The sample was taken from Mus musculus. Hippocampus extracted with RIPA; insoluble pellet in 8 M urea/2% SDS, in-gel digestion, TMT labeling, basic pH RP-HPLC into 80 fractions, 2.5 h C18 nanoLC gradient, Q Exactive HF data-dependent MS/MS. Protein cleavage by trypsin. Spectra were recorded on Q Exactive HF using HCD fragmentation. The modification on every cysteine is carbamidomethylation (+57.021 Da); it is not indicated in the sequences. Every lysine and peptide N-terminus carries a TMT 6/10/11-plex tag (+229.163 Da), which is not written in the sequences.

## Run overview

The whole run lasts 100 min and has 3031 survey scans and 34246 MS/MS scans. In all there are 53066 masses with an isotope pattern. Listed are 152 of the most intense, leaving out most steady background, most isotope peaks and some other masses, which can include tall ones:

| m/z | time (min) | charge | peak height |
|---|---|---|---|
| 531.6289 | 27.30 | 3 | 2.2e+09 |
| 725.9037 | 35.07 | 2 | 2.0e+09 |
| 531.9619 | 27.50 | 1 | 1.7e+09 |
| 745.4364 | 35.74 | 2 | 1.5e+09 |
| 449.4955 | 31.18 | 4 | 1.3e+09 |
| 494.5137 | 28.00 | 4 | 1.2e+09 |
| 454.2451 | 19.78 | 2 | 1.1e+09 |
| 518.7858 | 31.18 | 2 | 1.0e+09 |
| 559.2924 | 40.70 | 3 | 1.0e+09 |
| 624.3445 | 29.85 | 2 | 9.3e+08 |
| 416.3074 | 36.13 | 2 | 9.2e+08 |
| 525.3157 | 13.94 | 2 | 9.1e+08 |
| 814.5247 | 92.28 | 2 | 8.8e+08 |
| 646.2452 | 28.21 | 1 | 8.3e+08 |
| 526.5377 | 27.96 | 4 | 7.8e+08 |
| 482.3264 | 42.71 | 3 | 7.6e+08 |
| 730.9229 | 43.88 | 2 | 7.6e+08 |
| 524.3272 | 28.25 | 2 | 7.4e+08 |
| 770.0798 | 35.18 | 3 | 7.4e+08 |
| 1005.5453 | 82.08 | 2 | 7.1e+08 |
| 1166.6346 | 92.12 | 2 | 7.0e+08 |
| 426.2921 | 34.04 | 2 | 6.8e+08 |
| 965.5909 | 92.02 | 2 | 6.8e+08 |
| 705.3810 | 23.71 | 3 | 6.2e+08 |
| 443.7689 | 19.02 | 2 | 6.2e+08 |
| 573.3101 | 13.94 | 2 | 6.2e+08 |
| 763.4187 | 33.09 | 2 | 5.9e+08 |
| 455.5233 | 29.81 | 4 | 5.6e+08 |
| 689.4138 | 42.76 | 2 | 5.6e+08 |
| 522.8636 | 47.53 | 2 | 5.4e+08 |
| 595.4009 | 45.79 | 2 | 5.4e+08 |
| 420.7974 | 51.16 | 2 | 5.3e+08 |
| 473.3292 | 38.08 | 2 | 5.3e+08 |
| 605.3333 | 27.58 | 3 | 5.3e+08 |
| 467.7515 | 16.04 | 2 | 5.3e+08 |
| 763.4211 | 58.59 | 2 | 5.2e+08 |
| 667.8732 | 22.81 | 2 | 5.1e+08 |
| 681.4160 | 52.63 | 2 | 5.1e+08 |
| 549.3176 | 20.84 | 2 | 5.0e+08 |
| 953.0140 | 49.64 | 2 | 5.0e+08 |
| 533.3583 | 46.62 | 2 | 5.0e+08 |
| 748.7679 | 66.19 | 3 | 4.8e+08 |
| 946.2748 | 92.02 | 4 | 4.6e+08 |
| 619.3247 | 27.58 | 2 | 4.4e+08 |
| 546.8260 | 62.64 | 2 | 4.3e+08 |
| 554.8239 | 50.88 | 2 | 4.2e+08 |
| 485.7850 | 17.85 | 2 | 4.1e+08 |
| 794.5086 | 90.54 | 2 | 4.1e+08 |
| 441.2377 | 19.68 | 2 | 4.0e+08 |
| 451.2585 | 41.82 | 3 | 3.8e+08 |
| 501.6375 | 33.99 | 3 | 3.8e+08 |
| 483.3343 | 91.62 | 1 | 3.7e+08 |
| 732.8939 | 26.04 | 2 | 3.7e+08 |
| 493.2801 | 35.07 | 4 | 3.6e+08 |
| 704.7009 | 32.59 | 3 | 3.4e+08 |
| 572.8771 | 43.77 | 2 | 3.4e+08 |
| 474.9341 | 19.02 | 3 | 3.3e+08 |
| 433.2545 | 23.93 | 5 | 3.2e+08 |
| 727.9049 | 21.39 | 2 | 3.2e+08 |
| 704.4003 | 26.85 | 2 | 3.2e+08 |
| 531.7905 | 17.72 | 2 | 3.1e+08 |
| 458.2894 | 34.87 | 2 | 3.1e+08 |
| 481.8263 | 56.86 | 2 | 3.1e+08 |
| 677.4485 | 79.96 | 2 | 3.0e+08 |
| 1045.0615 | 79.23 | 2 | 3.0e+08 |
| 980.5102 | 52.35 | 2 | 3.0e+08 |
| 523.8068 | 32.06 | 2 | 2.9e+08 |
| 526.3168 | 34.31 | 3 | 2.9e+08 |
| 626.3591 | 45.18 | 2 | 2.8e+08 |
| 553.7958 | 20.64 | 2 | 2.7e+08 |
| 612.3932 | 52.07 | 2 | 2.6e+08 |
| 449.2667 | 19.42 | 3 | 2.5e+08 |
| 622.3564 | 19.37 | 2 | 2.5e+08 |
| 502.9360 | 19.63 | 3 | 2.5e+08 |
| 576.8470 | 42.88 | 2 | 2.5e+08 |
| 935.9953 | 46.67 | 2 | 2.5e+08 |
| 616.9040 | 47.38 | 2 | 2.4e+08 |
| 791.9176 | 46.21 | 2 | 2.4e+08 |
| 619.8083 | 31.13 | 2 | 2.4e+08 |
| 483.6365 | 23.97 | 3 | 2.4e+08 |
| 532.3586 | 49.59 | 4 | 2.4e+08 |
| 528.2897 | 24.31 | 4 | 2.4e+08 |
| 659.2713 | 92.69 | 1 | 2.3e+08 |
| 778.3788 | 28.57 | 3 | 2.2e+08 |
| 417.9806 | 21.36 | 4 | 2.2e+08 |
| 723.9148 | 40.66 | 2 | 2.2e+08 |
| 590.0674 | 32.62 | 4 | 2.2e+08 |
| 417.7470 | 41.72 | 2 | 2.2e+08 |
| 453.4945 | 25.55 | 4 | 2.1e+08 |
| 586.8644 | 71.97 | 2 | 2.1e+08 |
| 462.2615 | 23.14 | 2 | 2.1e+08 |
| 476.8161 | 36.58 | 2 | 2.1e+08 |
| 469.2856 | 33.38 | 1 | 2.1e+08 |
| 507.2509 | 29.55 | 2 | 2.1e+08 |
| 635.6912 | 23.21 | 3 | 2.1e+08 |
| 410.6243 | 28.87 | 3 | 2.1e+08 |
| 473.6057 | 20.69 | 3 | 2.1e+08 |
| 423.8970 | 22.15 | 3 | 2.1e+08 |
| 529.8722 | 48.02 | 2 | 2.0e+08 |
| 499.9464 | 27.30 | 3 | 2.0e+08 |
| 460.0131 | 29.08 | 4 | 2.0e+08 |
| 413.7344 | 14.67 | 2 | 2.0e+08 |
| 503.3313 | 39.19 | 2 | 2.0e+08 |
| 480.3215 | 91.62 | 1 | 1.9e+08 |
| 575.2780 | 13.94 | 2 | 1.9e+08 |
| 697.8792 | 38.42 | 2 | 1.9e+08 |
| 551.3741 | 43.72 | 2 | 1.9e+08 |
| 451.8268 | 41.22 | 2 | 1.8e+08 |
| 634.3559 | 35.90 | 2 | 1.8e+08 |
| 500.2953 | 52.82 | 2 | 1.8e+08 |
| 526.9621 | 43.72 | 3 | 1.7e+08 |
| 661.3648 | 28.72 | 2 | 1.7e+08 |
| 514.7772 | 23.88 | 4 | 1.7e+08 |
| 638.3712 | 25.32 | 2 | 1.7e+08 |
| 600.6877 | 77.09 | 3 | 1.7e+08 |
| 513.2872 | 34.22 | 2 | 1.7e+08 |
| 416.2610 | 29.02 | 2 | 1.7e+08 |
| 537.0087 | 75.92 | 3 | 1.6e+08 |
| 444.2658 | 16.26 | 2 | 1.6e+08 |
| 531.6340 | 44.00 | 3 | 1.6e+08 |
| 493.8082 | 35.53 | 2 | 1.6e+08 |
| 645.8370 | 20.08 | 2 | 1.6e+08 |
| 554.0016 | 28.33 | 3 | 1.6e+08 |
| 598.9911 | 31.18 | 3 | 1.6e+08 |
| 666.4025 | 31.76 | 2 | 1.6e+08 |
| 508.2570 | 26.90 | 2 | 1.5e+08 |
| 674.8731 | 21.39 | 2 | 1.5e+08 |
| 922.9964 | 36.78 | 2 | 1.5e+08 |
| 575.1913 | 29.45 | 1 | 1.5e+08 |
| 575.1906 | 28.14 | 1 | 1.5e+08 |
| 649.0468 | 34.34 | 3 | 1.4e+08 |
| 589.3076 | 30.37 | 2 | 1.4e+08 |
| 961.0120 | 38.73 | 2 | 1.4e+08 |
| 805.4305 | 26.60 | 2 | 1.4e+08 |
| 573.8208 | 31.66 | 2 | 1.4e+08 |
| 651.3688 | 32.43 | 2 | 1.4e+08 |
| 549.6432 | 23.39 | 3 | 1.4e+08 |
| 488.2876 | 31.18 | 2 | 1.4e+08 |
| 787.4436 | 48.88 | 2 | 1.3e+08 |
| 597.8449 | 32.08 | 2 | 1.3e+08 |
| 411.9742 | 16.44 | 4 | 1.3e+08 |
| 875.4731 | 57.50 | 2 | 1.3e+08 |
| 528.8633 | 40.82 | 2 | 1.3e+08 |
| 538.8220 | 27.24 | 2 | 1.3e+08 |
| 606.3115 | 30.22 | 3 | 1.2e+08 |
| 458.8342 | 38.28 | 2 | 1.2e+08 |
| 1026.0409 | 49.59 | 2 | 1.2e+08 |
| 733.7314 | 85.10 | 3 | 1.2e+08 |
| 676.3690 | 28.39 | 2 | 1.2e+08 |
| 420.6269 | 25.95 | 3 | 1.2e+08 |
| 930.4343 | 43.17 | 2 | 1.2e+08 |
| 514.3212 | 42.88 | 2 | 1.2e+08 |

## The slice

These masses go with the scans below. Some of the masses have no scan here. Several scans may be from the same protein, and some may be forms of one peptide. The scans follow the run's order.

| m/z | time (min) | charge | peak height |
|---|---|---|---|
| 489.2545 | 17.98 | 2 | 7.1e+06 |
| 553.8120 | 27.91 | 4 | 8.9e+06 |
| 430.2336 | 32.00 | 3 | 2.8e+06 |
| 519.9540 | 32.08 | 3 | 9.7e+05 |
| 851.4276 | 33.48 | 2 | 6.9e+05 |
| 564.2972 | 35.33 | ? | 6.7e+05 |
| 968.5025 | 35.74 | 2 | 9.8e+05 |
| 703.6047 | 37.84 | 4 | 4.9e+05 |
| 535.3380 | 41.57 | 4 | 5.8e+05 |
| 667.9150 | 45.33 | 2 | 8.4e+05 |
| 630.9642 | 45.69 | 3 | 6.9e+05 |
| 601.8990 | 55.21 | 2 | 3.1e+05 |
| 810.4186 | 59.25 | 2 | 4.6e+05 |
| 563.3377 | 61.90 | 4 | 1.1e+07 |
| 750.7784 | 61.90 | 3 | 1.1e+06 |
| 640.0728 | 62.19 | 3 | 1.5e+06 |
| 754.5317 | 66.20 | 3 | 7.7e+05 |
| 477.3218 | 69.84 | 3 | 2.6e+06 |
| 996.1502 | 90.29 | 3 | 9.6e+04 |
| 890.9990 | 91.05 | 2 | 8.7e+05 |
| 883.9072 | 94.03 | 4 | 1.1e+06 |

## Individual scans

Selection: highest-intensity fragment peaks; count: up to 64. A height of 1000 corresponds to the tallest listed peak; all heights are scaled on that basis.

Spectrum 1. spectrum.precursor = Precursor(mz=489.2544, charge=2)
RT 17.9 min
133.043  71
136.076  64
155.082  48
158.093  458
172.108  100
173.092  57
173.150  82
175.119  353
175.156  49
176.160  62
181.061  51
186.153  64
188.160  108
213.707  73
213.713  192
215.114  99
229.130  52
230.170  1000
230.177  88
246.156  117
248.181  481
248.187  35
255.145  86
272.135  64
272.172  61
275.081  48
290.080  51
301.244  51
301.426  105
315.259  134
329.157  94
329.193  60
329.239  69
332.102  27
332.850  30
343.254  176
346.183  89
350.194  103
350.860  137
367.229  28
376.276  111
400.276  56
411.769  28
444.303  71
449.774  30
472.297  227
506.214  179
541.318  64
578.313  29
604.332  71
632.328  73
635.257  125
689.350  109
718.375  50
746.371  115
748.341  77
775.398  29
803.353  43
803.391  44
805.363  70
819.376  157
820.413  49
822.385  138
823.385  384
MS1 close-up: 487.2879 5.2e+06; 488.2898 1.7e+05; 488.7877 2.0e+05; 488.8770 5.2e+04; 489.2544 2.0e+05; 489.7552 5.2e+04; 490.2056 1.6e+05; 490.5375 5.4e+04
Plausible peptides:
  LECGGGR - 99%
From: Aldehyde dehydrogenase 1A1 (Aldh1a1, P24549) (or a close relative)
Identified fragments:
  133.04 C(cam) immonium
  158.09 y1-17
  175.12 y1
  215.11 y2-17
  230.17 cleaved tag
  272.14 y3-17
  275.08 int CGG
  315.26 a1
  329.16 y4-17
  332.10 int CGGG
  343.25 b1
  346.18 y4
  444.30 a2
  472.30 b2
  506.21 y5
  604.33 a3
  632.33 b3
  635.26 y6
  689.35 b4
  718.38 a5
  746.37 b5
  775.40 a6
  803.39 b6

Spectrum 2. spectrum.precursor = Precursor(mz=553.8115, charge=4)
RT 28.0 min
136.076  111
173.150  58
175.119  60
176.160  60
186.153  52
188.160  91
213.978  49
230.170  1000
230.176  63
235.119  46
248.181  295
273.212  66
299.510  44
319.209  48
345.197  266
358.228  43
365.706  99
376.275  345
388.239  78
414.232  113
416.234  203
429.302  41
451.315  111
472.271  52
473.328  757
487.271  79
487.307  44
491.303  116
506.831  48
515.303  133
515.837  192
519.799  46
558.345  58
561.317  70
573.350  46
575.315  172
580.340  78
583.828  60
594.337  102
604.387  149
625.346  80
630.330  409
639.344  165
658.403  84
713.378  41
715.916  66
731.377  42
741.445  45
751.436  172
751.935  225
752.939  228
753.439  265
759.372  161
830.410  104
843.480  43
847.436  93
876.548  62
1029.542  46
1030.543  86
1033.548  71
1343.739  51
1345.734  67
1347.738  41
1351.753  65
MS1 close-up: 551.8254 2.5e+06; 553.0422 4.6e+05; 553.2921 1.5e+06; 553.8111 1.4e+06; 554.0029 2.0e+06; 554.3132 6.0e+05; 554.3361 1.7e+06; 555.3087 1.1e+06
Plausible peptides:
  SQERPPPQQPPHLDK - 99%
From: Cortistatin (Cort, P56469)
Identified fragments:
  230.17 cleaved tag
  365.71 b4(2+)
  376.28 y1
  414.23 b5(2+)
  491.30 y2
  575.32 b8(2+)
  604.39 y3
  639.34 b9(2+)
  713.38 b4-17
  741.45 y4
Apparently also in the isolation window: DAVDEAKPK (3+, m/z 554.00): b2 416.23, y2 473.33, b3 515.30, b4 630.33, b5 759.37, b6 830.41

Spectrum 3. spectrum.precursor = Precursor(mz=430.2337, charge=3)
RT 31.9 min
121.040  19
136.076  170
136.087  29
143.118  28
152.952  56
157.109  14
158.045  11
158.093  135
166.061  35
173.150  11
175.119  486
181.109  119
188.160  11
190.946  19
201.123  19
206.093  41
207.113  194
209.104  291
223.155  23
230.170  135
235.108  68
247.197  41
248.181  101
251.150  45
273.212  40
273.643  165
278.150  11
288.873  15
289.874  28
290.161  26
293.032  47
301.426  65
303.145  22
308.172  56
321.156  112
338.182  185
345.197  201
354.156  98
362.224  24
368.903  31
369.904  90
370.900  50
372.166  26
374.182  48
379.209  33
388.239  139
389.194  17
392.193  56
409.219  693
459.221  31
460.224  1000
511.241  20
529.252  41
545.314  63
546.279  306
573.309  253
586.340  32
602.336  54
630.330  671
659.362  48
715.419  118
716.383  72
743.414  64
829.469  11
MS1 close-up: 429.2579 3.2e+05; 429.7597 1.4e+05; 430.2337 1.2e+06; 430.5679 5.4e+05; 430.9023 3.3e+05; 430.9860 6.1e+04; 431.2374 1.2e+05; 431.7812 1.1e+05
Plausible peptides:
  DDLGLHAYR - 99%
From: Protein sprouty homolog 2 (Spry2, Q9QXV8)
Identified fragments:
  136.08 Y immonium
  157.11 y1-18
  158.09 y1-17
  175.12 y1
  181.11 int HA-28
  207.11 int AY-28
  209.10 int HA
  223.16 int LH-28
  230.17 cleaved tag
  235.11 int AY
  251.15 int LH
  273.64 y4(2+)
  308.17 int GLH
  321.16 y2-17
  338.18 y2
  345.20 b1
  372.17 int HAY
  379.21 int GLHA
  392.19 y3-17
  409.22 y3
  460.22 b2
  529.25 y4-17
  545.31 a3
  546.28 y4
  573.31 b3
  602.34 a4
  630.33 b4
  659.36 y5
  715.42 a5
  716.38 y6
  743.41 b5
  829.47 y7

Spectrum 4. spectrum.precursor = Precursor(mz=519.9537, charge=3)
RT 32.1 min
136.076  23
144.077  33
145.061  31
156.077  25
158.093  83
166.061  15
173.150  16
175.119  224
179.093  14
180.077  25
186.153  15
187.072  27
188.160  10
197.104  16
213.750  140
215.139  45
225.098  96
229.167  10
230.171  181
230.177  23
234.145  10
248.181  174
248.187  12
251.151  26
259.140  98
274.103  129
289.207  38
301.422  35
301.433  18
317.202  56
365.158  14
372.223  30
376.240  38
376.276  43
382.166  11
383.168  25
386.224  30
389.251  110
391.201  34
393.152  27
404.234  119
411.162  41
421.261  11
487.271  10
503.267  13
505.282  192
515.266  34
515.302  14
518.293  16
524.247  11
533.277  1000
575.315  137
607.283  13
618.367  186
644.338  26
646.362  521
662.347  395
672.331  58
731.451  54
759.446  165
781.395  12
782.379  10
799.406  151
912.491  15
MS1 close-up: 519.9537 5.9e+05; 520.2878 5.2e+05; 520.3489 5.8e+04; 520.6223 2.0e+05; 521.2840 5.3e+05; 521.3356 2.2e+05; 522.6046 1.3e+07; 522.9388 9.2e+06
Plausible peptides:
  SSELIHSGELTR - 99%
From: Rho guanine nucleotide exchange factor 4 (Arhgef4, E9PYK8)
Identified fragments:
  145.06 int SG
  158.09 y1-17
  175.12 y1
  187.07 int GE
  197.10 int HS-28
  215.14 int LT
  225.10 int HS
  230.17 cleaved tag
  251.15 int IH
  259.14 y2-17
  274.10 int SGE
  289.21 a1
  317.20 b1
  372.22 y3-17
  376.24 a2
  386.22 b2-18
  389.25 y3
  391.20 y7-18(2+)
  404.23 b2
  411.16 int HSGE
  505.28 a3
  515.27 b3-18
  518.29 y4
  533.28 b3
  575.32 y5
  618.37 a4
  644.34 y6-18
  646.36 b4
  662.35 y6
  731.45 a5
  759.45 b5
  781.40 y7-18
  782.38 y7-17
  799.41 y7
  912.49 y8

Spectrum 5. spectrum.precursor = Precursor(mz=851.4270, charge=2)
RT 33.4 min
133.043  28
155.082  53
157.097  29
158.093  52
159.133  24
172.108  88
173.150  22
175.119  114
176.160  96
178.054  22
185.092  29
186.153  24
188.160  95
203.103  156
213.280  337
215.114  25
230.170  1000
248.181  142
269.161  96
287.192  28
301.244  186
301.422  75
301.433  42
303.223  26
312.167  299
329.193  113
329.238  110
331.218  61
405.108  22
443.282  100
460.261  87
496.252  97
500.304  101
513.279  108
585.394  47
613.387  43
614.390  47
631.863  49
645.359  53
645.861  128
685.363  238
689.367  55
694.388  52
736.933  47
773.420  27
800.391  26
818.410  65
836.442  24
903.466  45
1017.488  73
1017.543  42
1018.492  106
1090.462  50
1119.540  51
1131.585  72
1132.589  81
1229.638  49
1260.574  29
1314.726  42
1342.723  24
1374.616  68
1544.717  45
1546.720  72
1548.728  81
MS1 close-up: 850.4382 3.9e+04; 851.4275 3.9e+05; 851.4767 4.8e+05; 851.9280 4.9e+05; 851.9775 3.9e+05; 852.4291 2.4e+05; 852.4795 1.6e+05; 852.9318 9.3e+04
Plausible peptides:
  VNGLCEDTAPSPGR - 99%
From: Erbin (Erbin, Q80TH2)
Identified fragments:
  133.04 C(cam) immonium
  158.09 y1-17
  175.12 y1
  215.11 y2-17
  230.17 cleaved tag
  301.24 a1
  312.17 y3-17
  329.19 y3
  329.24 b1
  405.11 int CED
  443.28 b2
  496.25 y5-17
  500.30 b3
  513.28 y5
  585.39 a4
  613.39 b4
  685.36 y7
  773.42 b5
  800.39 y8
  1017.49 b7

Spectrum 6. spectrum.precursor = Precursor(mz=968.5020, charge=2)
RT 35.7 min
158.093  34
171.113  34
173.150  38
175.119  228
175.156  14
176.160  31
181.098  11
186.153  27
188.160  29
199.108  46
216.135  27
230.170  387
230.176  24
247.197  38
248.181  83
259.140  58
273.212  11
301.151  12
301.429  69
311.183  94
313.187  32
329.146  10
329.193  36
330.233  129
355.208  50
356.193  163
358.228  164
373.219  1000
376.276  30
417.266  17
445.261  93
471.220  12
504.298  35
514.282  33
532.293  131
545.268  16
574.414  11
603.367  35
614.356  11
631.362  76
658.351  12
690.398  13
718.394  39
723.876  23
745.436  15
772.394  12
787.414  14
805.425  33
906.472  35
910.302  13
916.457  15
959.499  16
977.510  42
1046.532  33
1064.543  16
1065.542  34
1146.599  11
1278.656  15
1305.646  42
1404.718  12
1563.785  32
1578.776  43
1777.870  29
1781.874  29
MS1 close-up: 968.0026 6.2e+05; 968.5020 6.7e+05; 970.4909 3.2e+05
Plausible peptides:
  QSSVSSTASVN[Deamidated]LGDPTR - 60%
From: Erbin (Erbin, Q80TH2), if the peptide is right
Identified fragments:
  158.09 y1-17
  171.11 int LG
  175.12 y1
  181.10 int PT-18
  199.11 int PT
  230.17 cleaved tag
  259.14 y2-17
  330.23 a1
  355.21 y3-18
  356.19 y3-17
  358.23 b1
  373.22 y3
  417.27 a2
  445.26 b2
  471.22 y4-17
  504.30 a3
  514.28 b3-18
  532.29 b3
  545.27 y5
  603.37 a4
  631.36 b4
  658.35 y6
  690.40 a5
  718.39 b5
  787.41 b6-18
  805.43 b6
  906.47 b7
  977.51 b8
  1046.53 b9-18
  1064.54 b9

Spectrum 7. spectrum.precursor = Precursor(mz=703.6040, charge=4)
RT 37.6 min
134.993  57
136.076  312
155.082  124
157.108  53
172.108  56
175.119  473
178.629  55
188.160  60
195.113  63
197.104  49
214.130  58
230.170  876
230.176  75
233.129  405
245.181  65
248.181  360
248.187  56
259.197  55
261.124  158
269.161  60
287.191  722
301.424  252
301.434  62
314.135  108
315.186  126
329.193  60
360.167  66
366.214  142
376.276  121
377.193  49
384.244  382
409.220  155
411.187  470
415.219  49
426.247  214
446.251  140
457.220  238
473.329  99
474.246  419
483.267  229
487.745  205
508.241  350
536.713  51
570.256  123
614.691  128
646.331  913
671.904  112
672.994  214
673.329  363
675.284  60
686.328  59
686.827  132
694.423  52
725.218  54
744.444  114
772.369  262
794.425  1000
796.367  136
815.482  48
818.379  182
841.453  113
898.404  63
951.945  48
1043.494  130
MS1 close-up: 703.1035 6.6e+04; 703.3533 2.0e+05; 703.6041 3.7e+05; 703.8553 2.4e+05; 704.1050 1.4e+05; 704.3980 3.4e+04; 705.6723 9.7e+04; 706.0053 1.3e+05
Plausible peptides:
  GPPPTDPYGRPPPYDRGDYGPPGR isolated at M+1 - 90%
From: Cleavage and polyadenylation specificity factor subunit 6 (Cpsf6, Q6NVF9)
Identified fragments:
  136.08 Y immonium
  155.08 int GP
  157.11 y1-18
  175.12 y1
  195.11 int PP
  214.13 y2-18
  230.17 cleaved tag
  233.13 int PY-28
  259.20 a1
  261.12 int PY
  287.19 b1
  314.14 int PTD
  329.19 y3
  377.19 int YGR
  384.24 b2
  409.22 y4-17
  411.19 int PPTD
  426.25 y4
  474.25 int PYGR
  483.27 y5
  487.75 y9(2+)
  508.24 int PPPTD
  570.26 int PPPYD
  646.33 y6
  672.99 y18(3+)
  673.33 y18(3+) iso1
  686.33 int PPYDRG
  772.37 y14(2+)
  794.43 b6
  818.38 y8
  951.95 y17-17(2+)

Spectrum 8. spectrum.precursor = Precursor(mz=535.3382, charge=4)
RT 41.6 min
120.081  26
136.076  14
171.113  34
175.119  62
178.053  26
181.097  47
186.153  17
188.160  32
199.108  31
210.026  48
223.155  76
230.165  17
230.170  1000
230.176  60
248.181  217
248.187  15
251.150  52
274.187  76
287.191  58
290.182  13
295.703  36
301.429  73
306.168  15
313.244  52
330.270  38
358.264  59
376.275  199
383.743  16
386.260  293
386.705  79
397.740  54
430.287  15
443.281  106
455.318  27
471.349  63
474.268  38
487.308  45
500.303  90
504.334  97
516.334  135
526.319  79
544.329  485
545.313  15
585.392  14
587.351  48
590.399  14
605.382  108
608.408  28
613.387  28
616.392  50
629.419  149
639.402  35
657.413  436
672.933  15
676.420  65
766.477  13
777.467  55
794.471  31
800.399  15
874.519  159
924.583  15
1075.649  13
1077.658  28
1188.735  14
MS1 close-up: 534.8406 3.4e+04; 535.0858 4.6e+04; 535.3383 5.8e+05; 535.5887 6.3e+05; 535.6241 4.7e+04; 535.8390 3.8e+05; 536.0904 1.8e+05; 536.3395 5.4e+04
Plausible peptides:
  GVGTLHLKPTATQK - 99%
From: Nuclear pore complex protein Nup50 (Nup50, Q9JIH2)
Identified fragments:
  171.11 int PT-28
  181.10 int PT-18
  199.11 int PT
  223.16 int LH-28
  230.17 cleaved tag
  251.15 int LH
  287.19 b1
  358.26 a2
  376.28 y1
  386.26 b2
  397.74 b6(2+)
  443.28 b3
  455.32 int KP
  471.35 int LK
  487.31 y2-17
  504.33 y2
  516.33 a4
  526.32 b4-18
  544.33 b4
  605.38 y3
  608.41 int HLK
  616.39 y7(2+)
  629.42 a5
  639.40 b5-18
  657.41 b5
  672.93 y8(2+)
  676.42 y4
  766.48 a6
  777.47 y5
  794.47 b6
  874.52 y6

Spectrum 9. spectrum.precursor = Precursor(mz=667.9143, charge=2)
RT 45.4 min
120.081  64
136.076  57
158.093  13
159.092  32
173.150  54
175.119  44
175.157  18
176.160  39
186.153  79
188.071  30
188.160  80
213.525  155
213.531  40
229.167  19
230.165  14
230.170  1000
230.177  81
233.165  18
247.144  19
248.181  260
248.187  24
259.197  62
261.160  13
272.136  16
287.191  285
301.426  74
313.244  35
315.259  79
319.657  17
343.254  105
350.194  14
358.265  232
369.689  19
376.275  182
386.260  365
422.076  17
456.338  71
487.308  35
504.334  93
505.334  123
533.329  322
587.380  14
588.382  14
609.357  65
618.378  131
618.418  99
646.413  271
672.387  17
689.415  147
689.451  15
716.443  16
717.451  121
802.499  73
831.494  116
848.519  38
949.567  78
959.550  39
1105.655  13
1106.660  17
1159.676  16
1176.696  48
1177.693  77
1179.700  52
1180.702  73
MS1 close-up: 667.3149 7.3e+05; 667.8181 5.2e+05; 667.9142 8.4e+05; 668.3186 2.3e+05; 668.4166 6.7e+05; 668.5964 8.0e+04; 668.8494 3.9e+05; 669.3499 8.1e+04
Plausible peptides:
  GVFLANQK - 99%
From: VPS10 domain-containing receptor SorCS2 (Sorcs2, Q9EPR5)
Identified fragments:
  120.08 F immonium
  230.17 cleaved tag
  233.17 int FL-28
  247.14 int VF
  259.20 a1
  261.16 int FL
  287.19 b1
  358.27 a2
  376.28 y1
  386.26 b2
  487.31 y2-17
  504.33 y2
  505.33 a3
  533.33 b3
  618.38 y3
  618.42 a4
  646.41 b4
  672.39 y4-17
  689.42 y4
  689.45 a5
  717.45 b5
  802.50 y5
  831.49 b6
  949.57 y6
  959.55 b7

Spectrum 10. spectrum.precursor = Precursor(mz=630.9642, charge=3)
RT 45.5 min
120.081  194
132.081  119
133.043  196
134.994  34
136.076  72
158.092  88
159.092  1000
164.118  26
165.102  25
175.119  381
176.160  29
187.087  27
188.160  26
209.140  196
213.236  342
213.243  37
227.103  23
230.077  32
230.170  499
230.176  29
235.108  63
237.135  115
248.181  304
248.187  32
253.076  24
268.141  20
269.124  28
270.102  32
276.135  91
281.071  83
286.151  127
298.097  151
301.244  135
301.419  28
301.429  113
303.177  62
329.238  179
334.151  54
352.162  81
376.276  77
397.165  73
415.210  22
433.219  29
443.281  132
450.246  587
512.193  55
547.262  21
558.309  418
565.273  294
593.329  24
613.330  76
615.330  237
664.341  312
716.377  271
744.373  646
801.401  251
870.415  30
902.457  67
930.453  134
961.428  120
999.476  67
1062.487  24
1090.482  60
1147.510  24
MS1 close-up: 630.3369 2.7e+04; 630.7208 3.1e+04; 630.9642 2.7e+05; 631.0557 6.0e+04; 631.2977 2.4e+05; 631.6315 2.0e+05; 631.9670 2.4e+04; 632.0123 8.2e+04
Plausible peptides:
  VNDGEWCHVDFQR - 99%
From: Neurexin-2 (Nrxn2, E9PUN0)
Identified fragments:
  120.08 F immonium
  133.04 C(cam) immonium
  158.09 y1-17
  159.09 W immonium
  175.12 y1
  209.14 int HV-28
  230.08 int ND
  230.17 cleaved tag
  237.14 int HV
  270.10 int CH-28
  276.14 int FQ
  286.15 y2-17
  298.10 int CH
  301.24 a1
  303.18 y2
  329.24 b1
  352.16 int HVD
  397.17 int CHV
  433.22 y3-17
  443.28 b2
  450.25 y3
  512.19 int CHVD
  547.26 y4-18
  558.31 b3
  565.27 y4
  615.33 b4
  664.34 y5
  716.38 a5
  744.37 b5
  801.40 y6
  902.46 a6
  930.45 b6
  961.43 y7
  1062.49 a7
  1090.48 b7
  1147.51 y8

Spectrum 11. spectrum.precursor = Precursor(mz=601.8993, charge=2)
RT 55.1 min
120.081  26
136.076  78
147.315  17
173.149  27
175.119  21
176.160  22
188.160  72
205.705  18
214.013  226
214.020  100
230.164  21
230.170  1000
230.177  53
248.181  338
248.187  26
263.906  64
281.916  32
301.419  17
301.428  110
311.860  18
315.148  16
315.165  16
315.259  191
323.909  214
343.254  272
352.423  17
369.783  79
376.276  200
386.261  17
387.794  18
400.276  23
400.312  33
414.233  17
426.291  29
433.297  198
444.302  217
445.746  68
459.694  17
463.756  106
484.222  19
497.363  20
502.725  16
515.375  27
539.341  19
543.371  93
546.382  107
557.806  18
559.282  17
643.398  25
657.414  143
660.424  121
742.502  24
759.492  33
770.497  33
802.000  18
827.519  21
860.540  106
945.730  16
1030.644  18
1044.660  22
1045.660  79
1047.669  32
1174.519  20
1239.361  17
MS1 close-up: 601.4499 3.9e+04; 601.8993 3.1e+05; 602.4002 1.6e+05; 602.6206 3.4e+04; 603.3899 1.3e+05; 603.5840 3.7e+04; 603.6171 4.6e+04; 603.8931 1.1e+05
Plausible peptides:
  LTVNLGK - 85%
  ITVNLGK - 10%
From: Neurexin-2 (Nrxn2, E9PUN0)
Identified fragments under the best match:
  230.17 cleaved tag
  315.17 int TVN
  315.26 a1
  343.25 b1
  376.28 y1
  426.29 b2-18
  433.30 y2
  444.30 b2
  515.38 a3
  543.37 b3
  546.38 y3
  643.40 y4-17
  657.41 b4
  660.42 y4
  742.50 a5
  759.49 y5
  770.50 b5
  827.52 b6
  860.54 y6

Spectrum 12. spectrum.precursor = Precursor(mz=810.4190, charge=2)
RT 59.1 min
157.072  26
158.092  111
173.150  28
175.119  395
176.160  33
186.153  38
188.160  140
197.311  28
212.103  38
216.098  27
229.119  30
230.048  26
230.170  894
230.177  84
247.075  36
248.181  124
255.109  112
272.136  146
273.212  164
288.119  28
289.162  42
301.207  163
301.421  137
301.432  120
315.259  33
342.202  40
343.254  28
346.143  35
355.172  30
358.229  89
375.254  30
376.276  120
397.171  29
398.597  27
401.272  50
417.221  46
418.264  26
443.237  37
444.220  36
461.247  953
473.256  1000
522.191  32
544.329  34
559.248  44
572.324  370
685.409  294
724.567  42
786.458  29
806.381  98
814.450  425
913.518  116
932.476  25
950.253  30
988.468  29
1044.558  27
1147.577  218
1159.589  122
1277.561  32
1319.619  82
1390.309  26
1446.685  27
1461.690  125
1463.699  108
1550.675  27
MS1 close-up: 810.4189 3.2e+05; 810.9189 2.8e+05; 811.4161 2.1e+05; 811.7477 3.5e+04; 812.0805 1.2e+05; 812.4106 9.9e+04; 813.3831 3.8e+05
Plausible peptides:
  AGDVIEVMDATNR - 99%
From: Rho guanine nucleotide exchange factor 4 (Arhgef4, E9PYK8)
Identified fragments:
  158.09 y1-17
  175.12 y1
  216.10 int TN
  229.12 int EV
  230.17 cleaved tag
  247.08 int MD
  272.14 y2-17
  273.21 a1
  288.12 int DAT
  289.16 y2
  301.21 b1
  342.20 int VIE
  346.14 int VMD
  358.23 b2
  443.24 y4-18
  444.22 y4-17
  461.25 y4
  473.26 b3
  544.33 a4
  559.25 y5-17
  572.32 b4
  685.41 b5
  786.46 a6
  806.38 y7
  814.45 b6
  913.52 b7
  1044.56 b8
  1147.58 y10
  1159.59 b9
  1319.62 y12

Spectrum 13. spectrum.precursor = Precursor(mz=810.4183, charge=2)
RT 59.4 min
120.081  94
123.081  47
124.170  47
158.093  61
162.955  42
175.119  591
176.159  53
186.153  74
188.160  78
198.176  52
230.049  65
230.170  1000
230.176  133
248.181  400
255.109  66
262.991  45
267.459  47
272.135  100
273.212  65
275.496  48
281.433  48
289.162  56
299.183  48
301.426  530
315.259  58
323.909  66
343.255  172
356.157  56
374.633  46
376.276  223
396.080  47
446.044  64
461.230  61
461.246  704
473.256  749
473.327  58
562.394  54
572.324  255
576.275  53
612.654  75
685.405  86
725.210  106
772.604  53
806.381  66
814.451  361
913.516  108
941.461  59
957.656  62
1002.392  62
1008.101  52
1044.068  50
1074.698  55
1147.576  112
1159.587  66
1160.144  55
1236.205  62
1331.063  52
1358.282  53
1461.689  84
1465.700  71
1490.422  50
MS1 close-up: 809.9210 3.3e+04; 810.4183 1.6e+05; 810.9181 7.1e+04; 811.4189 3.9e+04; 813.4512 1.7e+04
Same precursor as scan 12 and at about the same time. Shared peaks include scan 12's b6, b7, b9, y1, y2, y4, y7 and y10.
Plausible peptides:
  AGDVIEVMDATNR - 99%
From: Rho guanine nucleotide exchange factor 4 (Arhgef4, E9PYK8)
Identified fragments:
  158.09 y1-17
  175.12 y1
  230.17 cleaved tag
  272.14 y2-17
  273.21 a1
  289.16 y2
  461.25 y4
  473.26 b3
  572.32 b4
  576.28 y5
  685.41 b5
  806.38 y7
  814.45 b6
  913.52 b7
  1147.58 y10
  1159.59 b9

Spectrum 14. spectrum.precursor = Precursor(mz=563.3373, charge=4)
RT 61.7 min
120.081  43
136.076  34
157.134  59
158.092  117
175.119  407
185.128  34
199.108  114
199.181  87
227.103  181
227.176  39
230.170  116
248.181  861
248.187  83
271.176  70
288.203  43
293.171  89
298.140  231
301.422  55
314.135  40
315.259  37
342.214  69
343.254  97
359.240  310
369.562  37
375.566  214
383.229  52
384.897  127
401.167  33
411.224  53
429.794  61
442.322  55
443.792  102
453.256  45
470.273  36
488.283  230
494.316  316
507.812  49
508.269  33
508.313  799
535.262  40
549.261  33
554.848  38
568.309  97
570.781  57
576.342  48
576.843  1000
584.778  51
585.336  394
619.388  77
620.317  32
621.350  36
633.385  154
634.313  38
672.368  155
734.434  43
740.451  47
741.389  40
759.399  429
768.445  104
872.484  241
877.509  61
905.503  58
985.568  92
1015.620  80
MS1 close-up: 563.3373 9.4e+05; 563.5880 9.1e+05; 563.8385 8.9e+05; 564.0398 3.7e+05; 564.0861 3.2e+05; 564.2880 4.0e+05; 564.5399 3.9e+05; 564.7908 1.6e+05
Plausible peptides:
  ARLVSQEHLLLSSPEALR isolated at M+2 - 90%
From: Isoform 2 of Protein shisa-7 (Shisa7, Q8C3Q5-2) (or a close relative)
Identified fragments:
  158.09 y1-17
  175.12 y1
  230.17 cleaved tag
  271.18 y2-17
  288.20 y2
  293.17 y5(2+)
  298.14 int PEA
  314.14 int SPE
  342.21 y3-17
  359.24 y3
  401.17 int SSPE
  411.22 int PEAL
  470.27 y4-18
  488.28 y4
  568.31 y5-17
  585.34 y5
  672.37 y6
  741.39 y7-18
  759.40 y7
  872.48 y8
  985.57 y9

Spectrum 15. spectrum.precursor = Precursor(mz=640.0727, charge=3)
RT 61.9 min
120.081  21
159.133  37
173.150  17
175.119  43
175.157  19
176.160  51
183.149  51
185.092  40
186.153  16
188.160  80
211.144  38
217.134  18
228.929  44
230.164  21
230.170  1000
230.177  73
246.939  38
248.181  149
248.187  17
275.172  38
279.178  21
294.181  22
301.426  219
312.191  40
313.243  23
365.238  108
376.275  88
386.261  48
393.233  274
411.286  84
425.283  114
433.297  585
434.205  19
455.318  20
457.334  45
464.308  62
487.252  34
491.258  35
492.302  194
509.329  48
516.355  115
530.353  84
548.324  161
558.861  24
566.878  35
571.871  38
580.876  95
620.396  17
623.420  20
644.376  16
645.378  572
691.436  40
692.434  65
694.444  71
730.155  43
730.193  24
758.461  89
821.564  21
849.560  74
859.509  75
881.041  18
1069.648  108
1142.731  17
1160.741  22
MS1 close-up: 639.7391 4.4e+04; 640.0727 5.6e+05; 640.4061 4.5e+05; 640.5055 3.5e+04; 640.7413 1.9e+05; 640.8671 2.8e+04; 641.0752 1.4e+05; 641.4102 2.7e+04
Plausible peptides:
  YVKPITLPDGK - 99%
From: Double zinc ribbon and ankyrin repeat-containing protein 1 (Dzank1, Q8C008)
Identified fragments:
  183.15 int PI-28
  211.14 int PI
  230.17 cleaved tag
  294.18 int PIT-18
  312.19 int PIT
  365.24 a1
  376.28 y1
  393.23 b1
  425.28 b3(2+)
  433.30 y2
  455.32 int KP
  457.33 int VK
  464.31 a2
  492.30 b2
  509.33 y10(3+)
  530.35 b5(2+)
  548.32 y3
  571.87 b6-18(2+)
  580.88 b6(2+)
  645.38 y4
  758.46 y5
  821.56 a3
  849.56 b3
  859.51 y6
  1069.65 y8
  1142.73 b6-18
  1160.74 b6

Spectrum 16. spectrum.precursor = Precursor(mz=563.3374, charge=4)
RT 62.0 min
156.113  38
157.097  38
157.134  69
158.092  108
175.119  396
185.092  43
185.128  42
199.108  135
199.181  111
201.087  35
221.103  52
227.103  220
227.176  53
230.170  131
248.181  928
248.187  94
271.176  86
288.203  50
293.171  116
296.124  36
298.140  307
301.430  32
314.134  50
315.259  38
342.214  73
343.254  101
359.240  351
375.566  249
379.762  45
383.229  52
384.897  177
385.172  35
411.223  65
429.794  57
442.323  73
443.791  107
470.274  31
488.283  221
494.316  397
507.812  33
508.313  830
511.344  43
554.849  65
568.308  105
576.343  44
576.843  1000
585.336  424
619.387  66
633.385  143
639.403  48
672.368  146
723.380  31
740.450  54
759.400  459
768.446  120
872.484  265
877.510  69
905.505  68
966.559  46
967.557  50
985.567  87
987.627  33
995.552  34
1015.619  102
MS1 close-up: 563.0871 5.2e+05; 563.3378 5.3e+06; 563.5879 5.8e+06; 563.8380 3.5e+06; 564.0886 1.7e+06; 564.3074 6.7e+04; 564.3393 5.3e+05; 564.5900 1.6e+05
Plausible peptides:
  ARLVSQEHLLLSSPEALR isolated at M+2 - 90%
From: Isoform 2 of Protein shisa-7 (Shisa7, Q8C3Q5-2) (or a close relative)
Identified fragments:
  158.09 y1-17
  175.12 y1
  230.17 cleaved tag
  271.18 y2-17
  288.20 y2
  293.17 y5(2+)
  296.12 int SPE-18
  298.14 int PEA
  314.13 int SPE
  342.21 y3-17
  359.24 y3
  385.17 int SPEA
  411.22 int PEAL
  470.27 y4-18
  488.28 y4
  568.31 y5-17
  585.34 y5
  672.37 y6
  759.40 y7
  872.48 y8
  967.56 y9-18
  985.57 y9

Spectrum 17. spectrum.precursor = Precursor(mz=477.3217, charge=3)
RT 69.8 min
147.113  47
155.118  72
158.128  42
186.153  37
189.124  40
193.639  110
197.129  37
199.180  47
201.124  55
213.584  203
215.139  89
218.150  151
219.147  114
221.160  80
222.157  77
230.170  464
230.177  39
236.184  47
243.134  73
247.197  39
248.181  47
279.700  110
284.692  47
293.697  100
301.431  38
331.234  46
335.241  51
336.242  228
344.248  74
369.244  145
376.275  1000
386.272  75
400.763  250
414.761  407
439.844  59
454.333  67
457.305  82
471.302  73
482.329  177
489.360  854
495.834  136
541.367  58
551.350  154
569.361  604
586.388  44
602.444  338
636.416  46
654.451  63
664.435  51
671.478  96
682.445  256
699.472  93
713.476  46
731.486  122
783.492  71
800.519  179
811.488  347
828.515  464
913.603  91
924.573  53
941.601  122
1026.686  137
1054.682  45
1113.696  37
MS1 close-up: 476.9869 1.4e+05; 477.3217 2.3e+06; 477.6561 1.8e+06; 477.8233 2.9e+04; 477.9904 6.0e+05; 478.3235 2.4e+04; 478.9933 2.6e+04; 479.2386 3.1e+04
Plausible peptides:
  RLSLELLK - 99%
From: Serine/threonine-protein kinase mTOR (Mtor, Q9JLN9)
Identified fragments:
  193.64 b1(2+)
  201.12 int LS
  215.14 int LE-28
  230.17 cleaved tag
  243.13 int LE
  284.69 b3-18(2+)
  293.70 b3(2+)
  376.28 y1
  386.27 b1
  414.76 b5(2+)
  471.30 b6(2+)
  482.33 b2-17
  489.36 y2
  569.36 b3-17
  586.39 b3
  602.44 y3
  671.48 a4
  682.45 b4-17
  699.47 b4
  713.48 y4-18
  731.49 y4
  800.52 a5
  811.49 b5-17
  828.52 b5
  913.60 a6
  924.57 b6-17
  941.60 b6
  1026.69 a7
  1054.68 b7

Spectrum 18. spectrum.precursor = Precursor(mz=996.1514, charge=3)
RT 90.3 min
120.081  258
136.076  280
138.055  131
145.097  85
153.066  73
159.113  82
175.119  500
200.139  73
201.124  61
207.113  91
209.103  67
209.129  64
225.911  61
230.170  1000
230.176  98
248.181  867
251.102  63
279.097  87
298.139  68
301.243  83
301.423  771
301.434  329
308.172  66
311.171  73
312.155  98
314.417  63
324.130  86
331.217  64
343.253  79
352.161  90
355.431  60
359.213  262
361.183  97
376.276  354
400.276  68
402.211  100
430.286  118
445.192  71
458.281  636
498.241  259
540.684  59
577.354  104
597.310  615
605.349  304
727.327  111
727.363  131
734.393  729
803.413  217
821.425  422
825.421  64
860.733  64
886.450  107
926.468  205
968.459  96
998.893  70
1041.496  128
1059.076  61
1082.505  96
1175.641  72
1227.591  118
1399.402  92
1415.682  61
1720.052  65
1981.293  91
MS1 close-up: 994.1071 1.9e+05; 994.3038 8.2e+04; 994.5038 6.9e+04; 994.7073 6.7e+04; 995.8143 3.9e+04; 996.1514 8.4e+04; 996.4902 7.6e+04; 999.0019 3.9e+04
Plausible peptides:
  EVFESM[Oxidation]NLTAYDLSVDTLDVHADR isolated at M+1 - 99%
From: AMP deaminase 2 (Ampd2, Q9DBT5)
Identified fragments:
  120.08 F immonium
  136.08 Y immonium
  175.12 y1
  201.12 int LS
  209.10 int HA
  230.17 cleaved tag
  251.10 int YD-28
  279.10 int YD
  308.17 int VHA
  324.13 int HAD
  331.22 a1
  352.16 int DVH
  359.21 b1
  361.18 y3
  430.29 a2
  445.19 int DTLD
  458.28 b2
  498.24 y4
  577.35 a3
  597.31 y5
  605.35 b3
  734.39 b4
  803.41 b5-18
  821.43 b5
  825.42 y7
  926.47 y8
  968.46 b6
  1041.50 y9
  1082.51 b7
  1227.59 y11

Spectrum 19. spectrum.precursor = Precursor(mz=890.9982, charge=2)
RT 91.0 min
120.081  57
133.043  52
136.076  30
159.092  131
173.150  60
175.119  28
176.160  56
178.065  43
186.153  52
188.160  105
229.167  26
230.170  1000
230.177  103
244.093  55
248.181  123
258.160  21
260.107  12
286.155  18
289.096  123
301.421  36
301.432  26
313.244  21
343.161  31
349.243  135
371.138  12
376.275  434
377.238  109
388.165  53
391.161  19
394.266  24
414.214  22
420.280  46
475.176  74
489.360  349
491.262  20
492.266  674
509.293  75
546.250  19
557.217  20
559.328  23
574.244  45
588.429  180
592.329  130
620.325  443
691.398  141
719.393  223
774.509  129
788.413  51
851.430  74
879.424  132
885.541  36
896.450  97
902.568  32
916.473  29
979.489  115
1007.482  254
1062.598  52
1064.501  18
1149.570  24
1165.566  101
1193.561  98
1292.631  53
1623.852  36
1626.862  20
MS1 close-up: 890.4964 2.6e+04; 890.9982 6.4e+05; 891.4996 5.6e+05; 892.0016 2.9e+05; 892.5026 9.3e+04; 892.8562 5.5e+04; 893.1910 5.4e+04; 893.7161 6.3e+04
Plausible peptides:
  FDQVCQWVLK - 99%
From: Serine/threonine-protein kinase mTOR (Mtor, Q9JLN9)
Identified fragments:
  120.08 F immonium
  133.04 C(cam) immonium
  159.09 W immonium
  230.17 cleaved tag
  244.09 int DQ
  258.16 int WV-28
  260.11 int VC
  286.16 int WV
  289.10 int CQ
  343.16 int DQV
  349.24 a1
  376.28 y1
  377.24 b1
  388.17 int QVC
  414.21 int QWV
  475.18 int CQW
  489.36 y2
  492.27 b2
  574.24 int VCQW
  588.43 y3
  592.33 a3
  620.33 b3
  691.40 a4
  719.39 b4
  774.51 y4
  851.43 a5
  879.42 b5
  885.54 y5-17
  902.57 y5
  979.49 a6
  1007.48 b6
  1062.60 y6
  1165.57 a7
  1193.56 b7
  1292.63 b8

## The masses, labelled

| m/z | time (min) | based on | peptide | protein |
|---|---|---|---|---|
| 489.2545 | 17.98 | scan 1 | LECGGGR | Aldh1a1 (or a close relative) |
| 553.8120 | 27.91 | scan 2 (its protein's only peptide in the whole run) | SQERPPPQQPPHLDK | Cort (rests on one peptide) |
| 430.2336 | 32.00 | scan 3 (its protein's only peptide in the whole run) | DDLGLHAYR | Spry2 (rests on one peptide) |
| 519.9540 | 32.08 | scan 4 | SSELIHSGELTR | Arhgef4 |
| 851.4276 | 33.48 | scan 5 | VNGLCEDTAPSPGR | Erbin |
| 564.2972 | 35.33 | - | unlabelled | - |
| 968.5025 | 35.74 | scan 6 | QSSVSSTASVN[Deamidated]LGDPTR (uncertain) | Erbin, if the peptide is right |
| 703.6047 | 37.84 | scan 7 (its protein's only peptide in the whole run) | GPPPTDPYGRPPPYDRGDYGPPGR isolated at M+1 | Cpsf6 (rests on one peptide) |
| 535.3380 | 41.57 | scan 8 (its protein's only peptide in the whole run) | GVGTLHLKPTATQK | Nup50 (rests on one peptide) |
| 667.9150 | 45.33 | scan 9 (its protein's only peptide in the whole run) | GVFLANQK | Sorcs2 (rests on one peptide) |
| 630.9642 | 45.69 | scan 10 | VNDGEWCHVDFQR | Nrxn2 |
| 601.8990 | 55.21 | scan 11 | LTVNLGK | Nrxn2 |
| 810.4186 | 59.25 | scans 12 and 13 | AGDVIEVMDATNR | Arhgef4 |
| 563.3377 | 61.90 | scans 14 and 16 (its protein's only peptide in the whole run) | ARLVSQEHLLLSSPEALR isolated at M+2 | Shisa7 (or a close relative) (rests on one peptide) |
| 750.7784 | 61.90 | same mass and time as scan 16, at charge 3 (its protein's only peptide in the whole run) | ARLVSQEHLLLSSPEALR isolated at M+2 | Shisa7 (or a close relative) (rests on one peptide) |
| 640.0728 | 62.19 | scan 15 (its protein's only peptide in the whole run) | YVKPITLPDGK | Dzank1 (rests on one peptide) |
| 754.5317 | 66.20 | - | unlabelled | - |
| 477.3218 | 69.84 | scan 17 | RLSLELLK | Mtor |
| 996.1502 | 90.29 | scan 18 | EVFESM[Oxidation]NLTAYDLSVDTLDVHADR isolated at M+1 | Ampd2 |
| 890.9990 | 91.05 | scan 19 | FDQVCQWVLK | Mtor |
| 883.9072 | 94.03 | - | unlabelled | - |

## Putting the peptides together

- Scans 4, 12 and 13: 2 peptides of Rho guanine nucleotide exchange factor 4 (Arhgef4, E9PYK8). These scans cover residues 1381-1393 and 1662-1673 of its 1855 residues.
- Scans 10 and 11: 2 peptides of Neurexin-2 (Nrxn2, E9PUN0). These scans cover residues 552-564 and 761-767 of its 1640 residues.
- Scans 17 and 19: 2 peptides of Serine/threonine-protein kinase mTOR (Mtor, Q9JLN9). These scans cover residues 370-379 and 1286-1293 of its 2549 residues.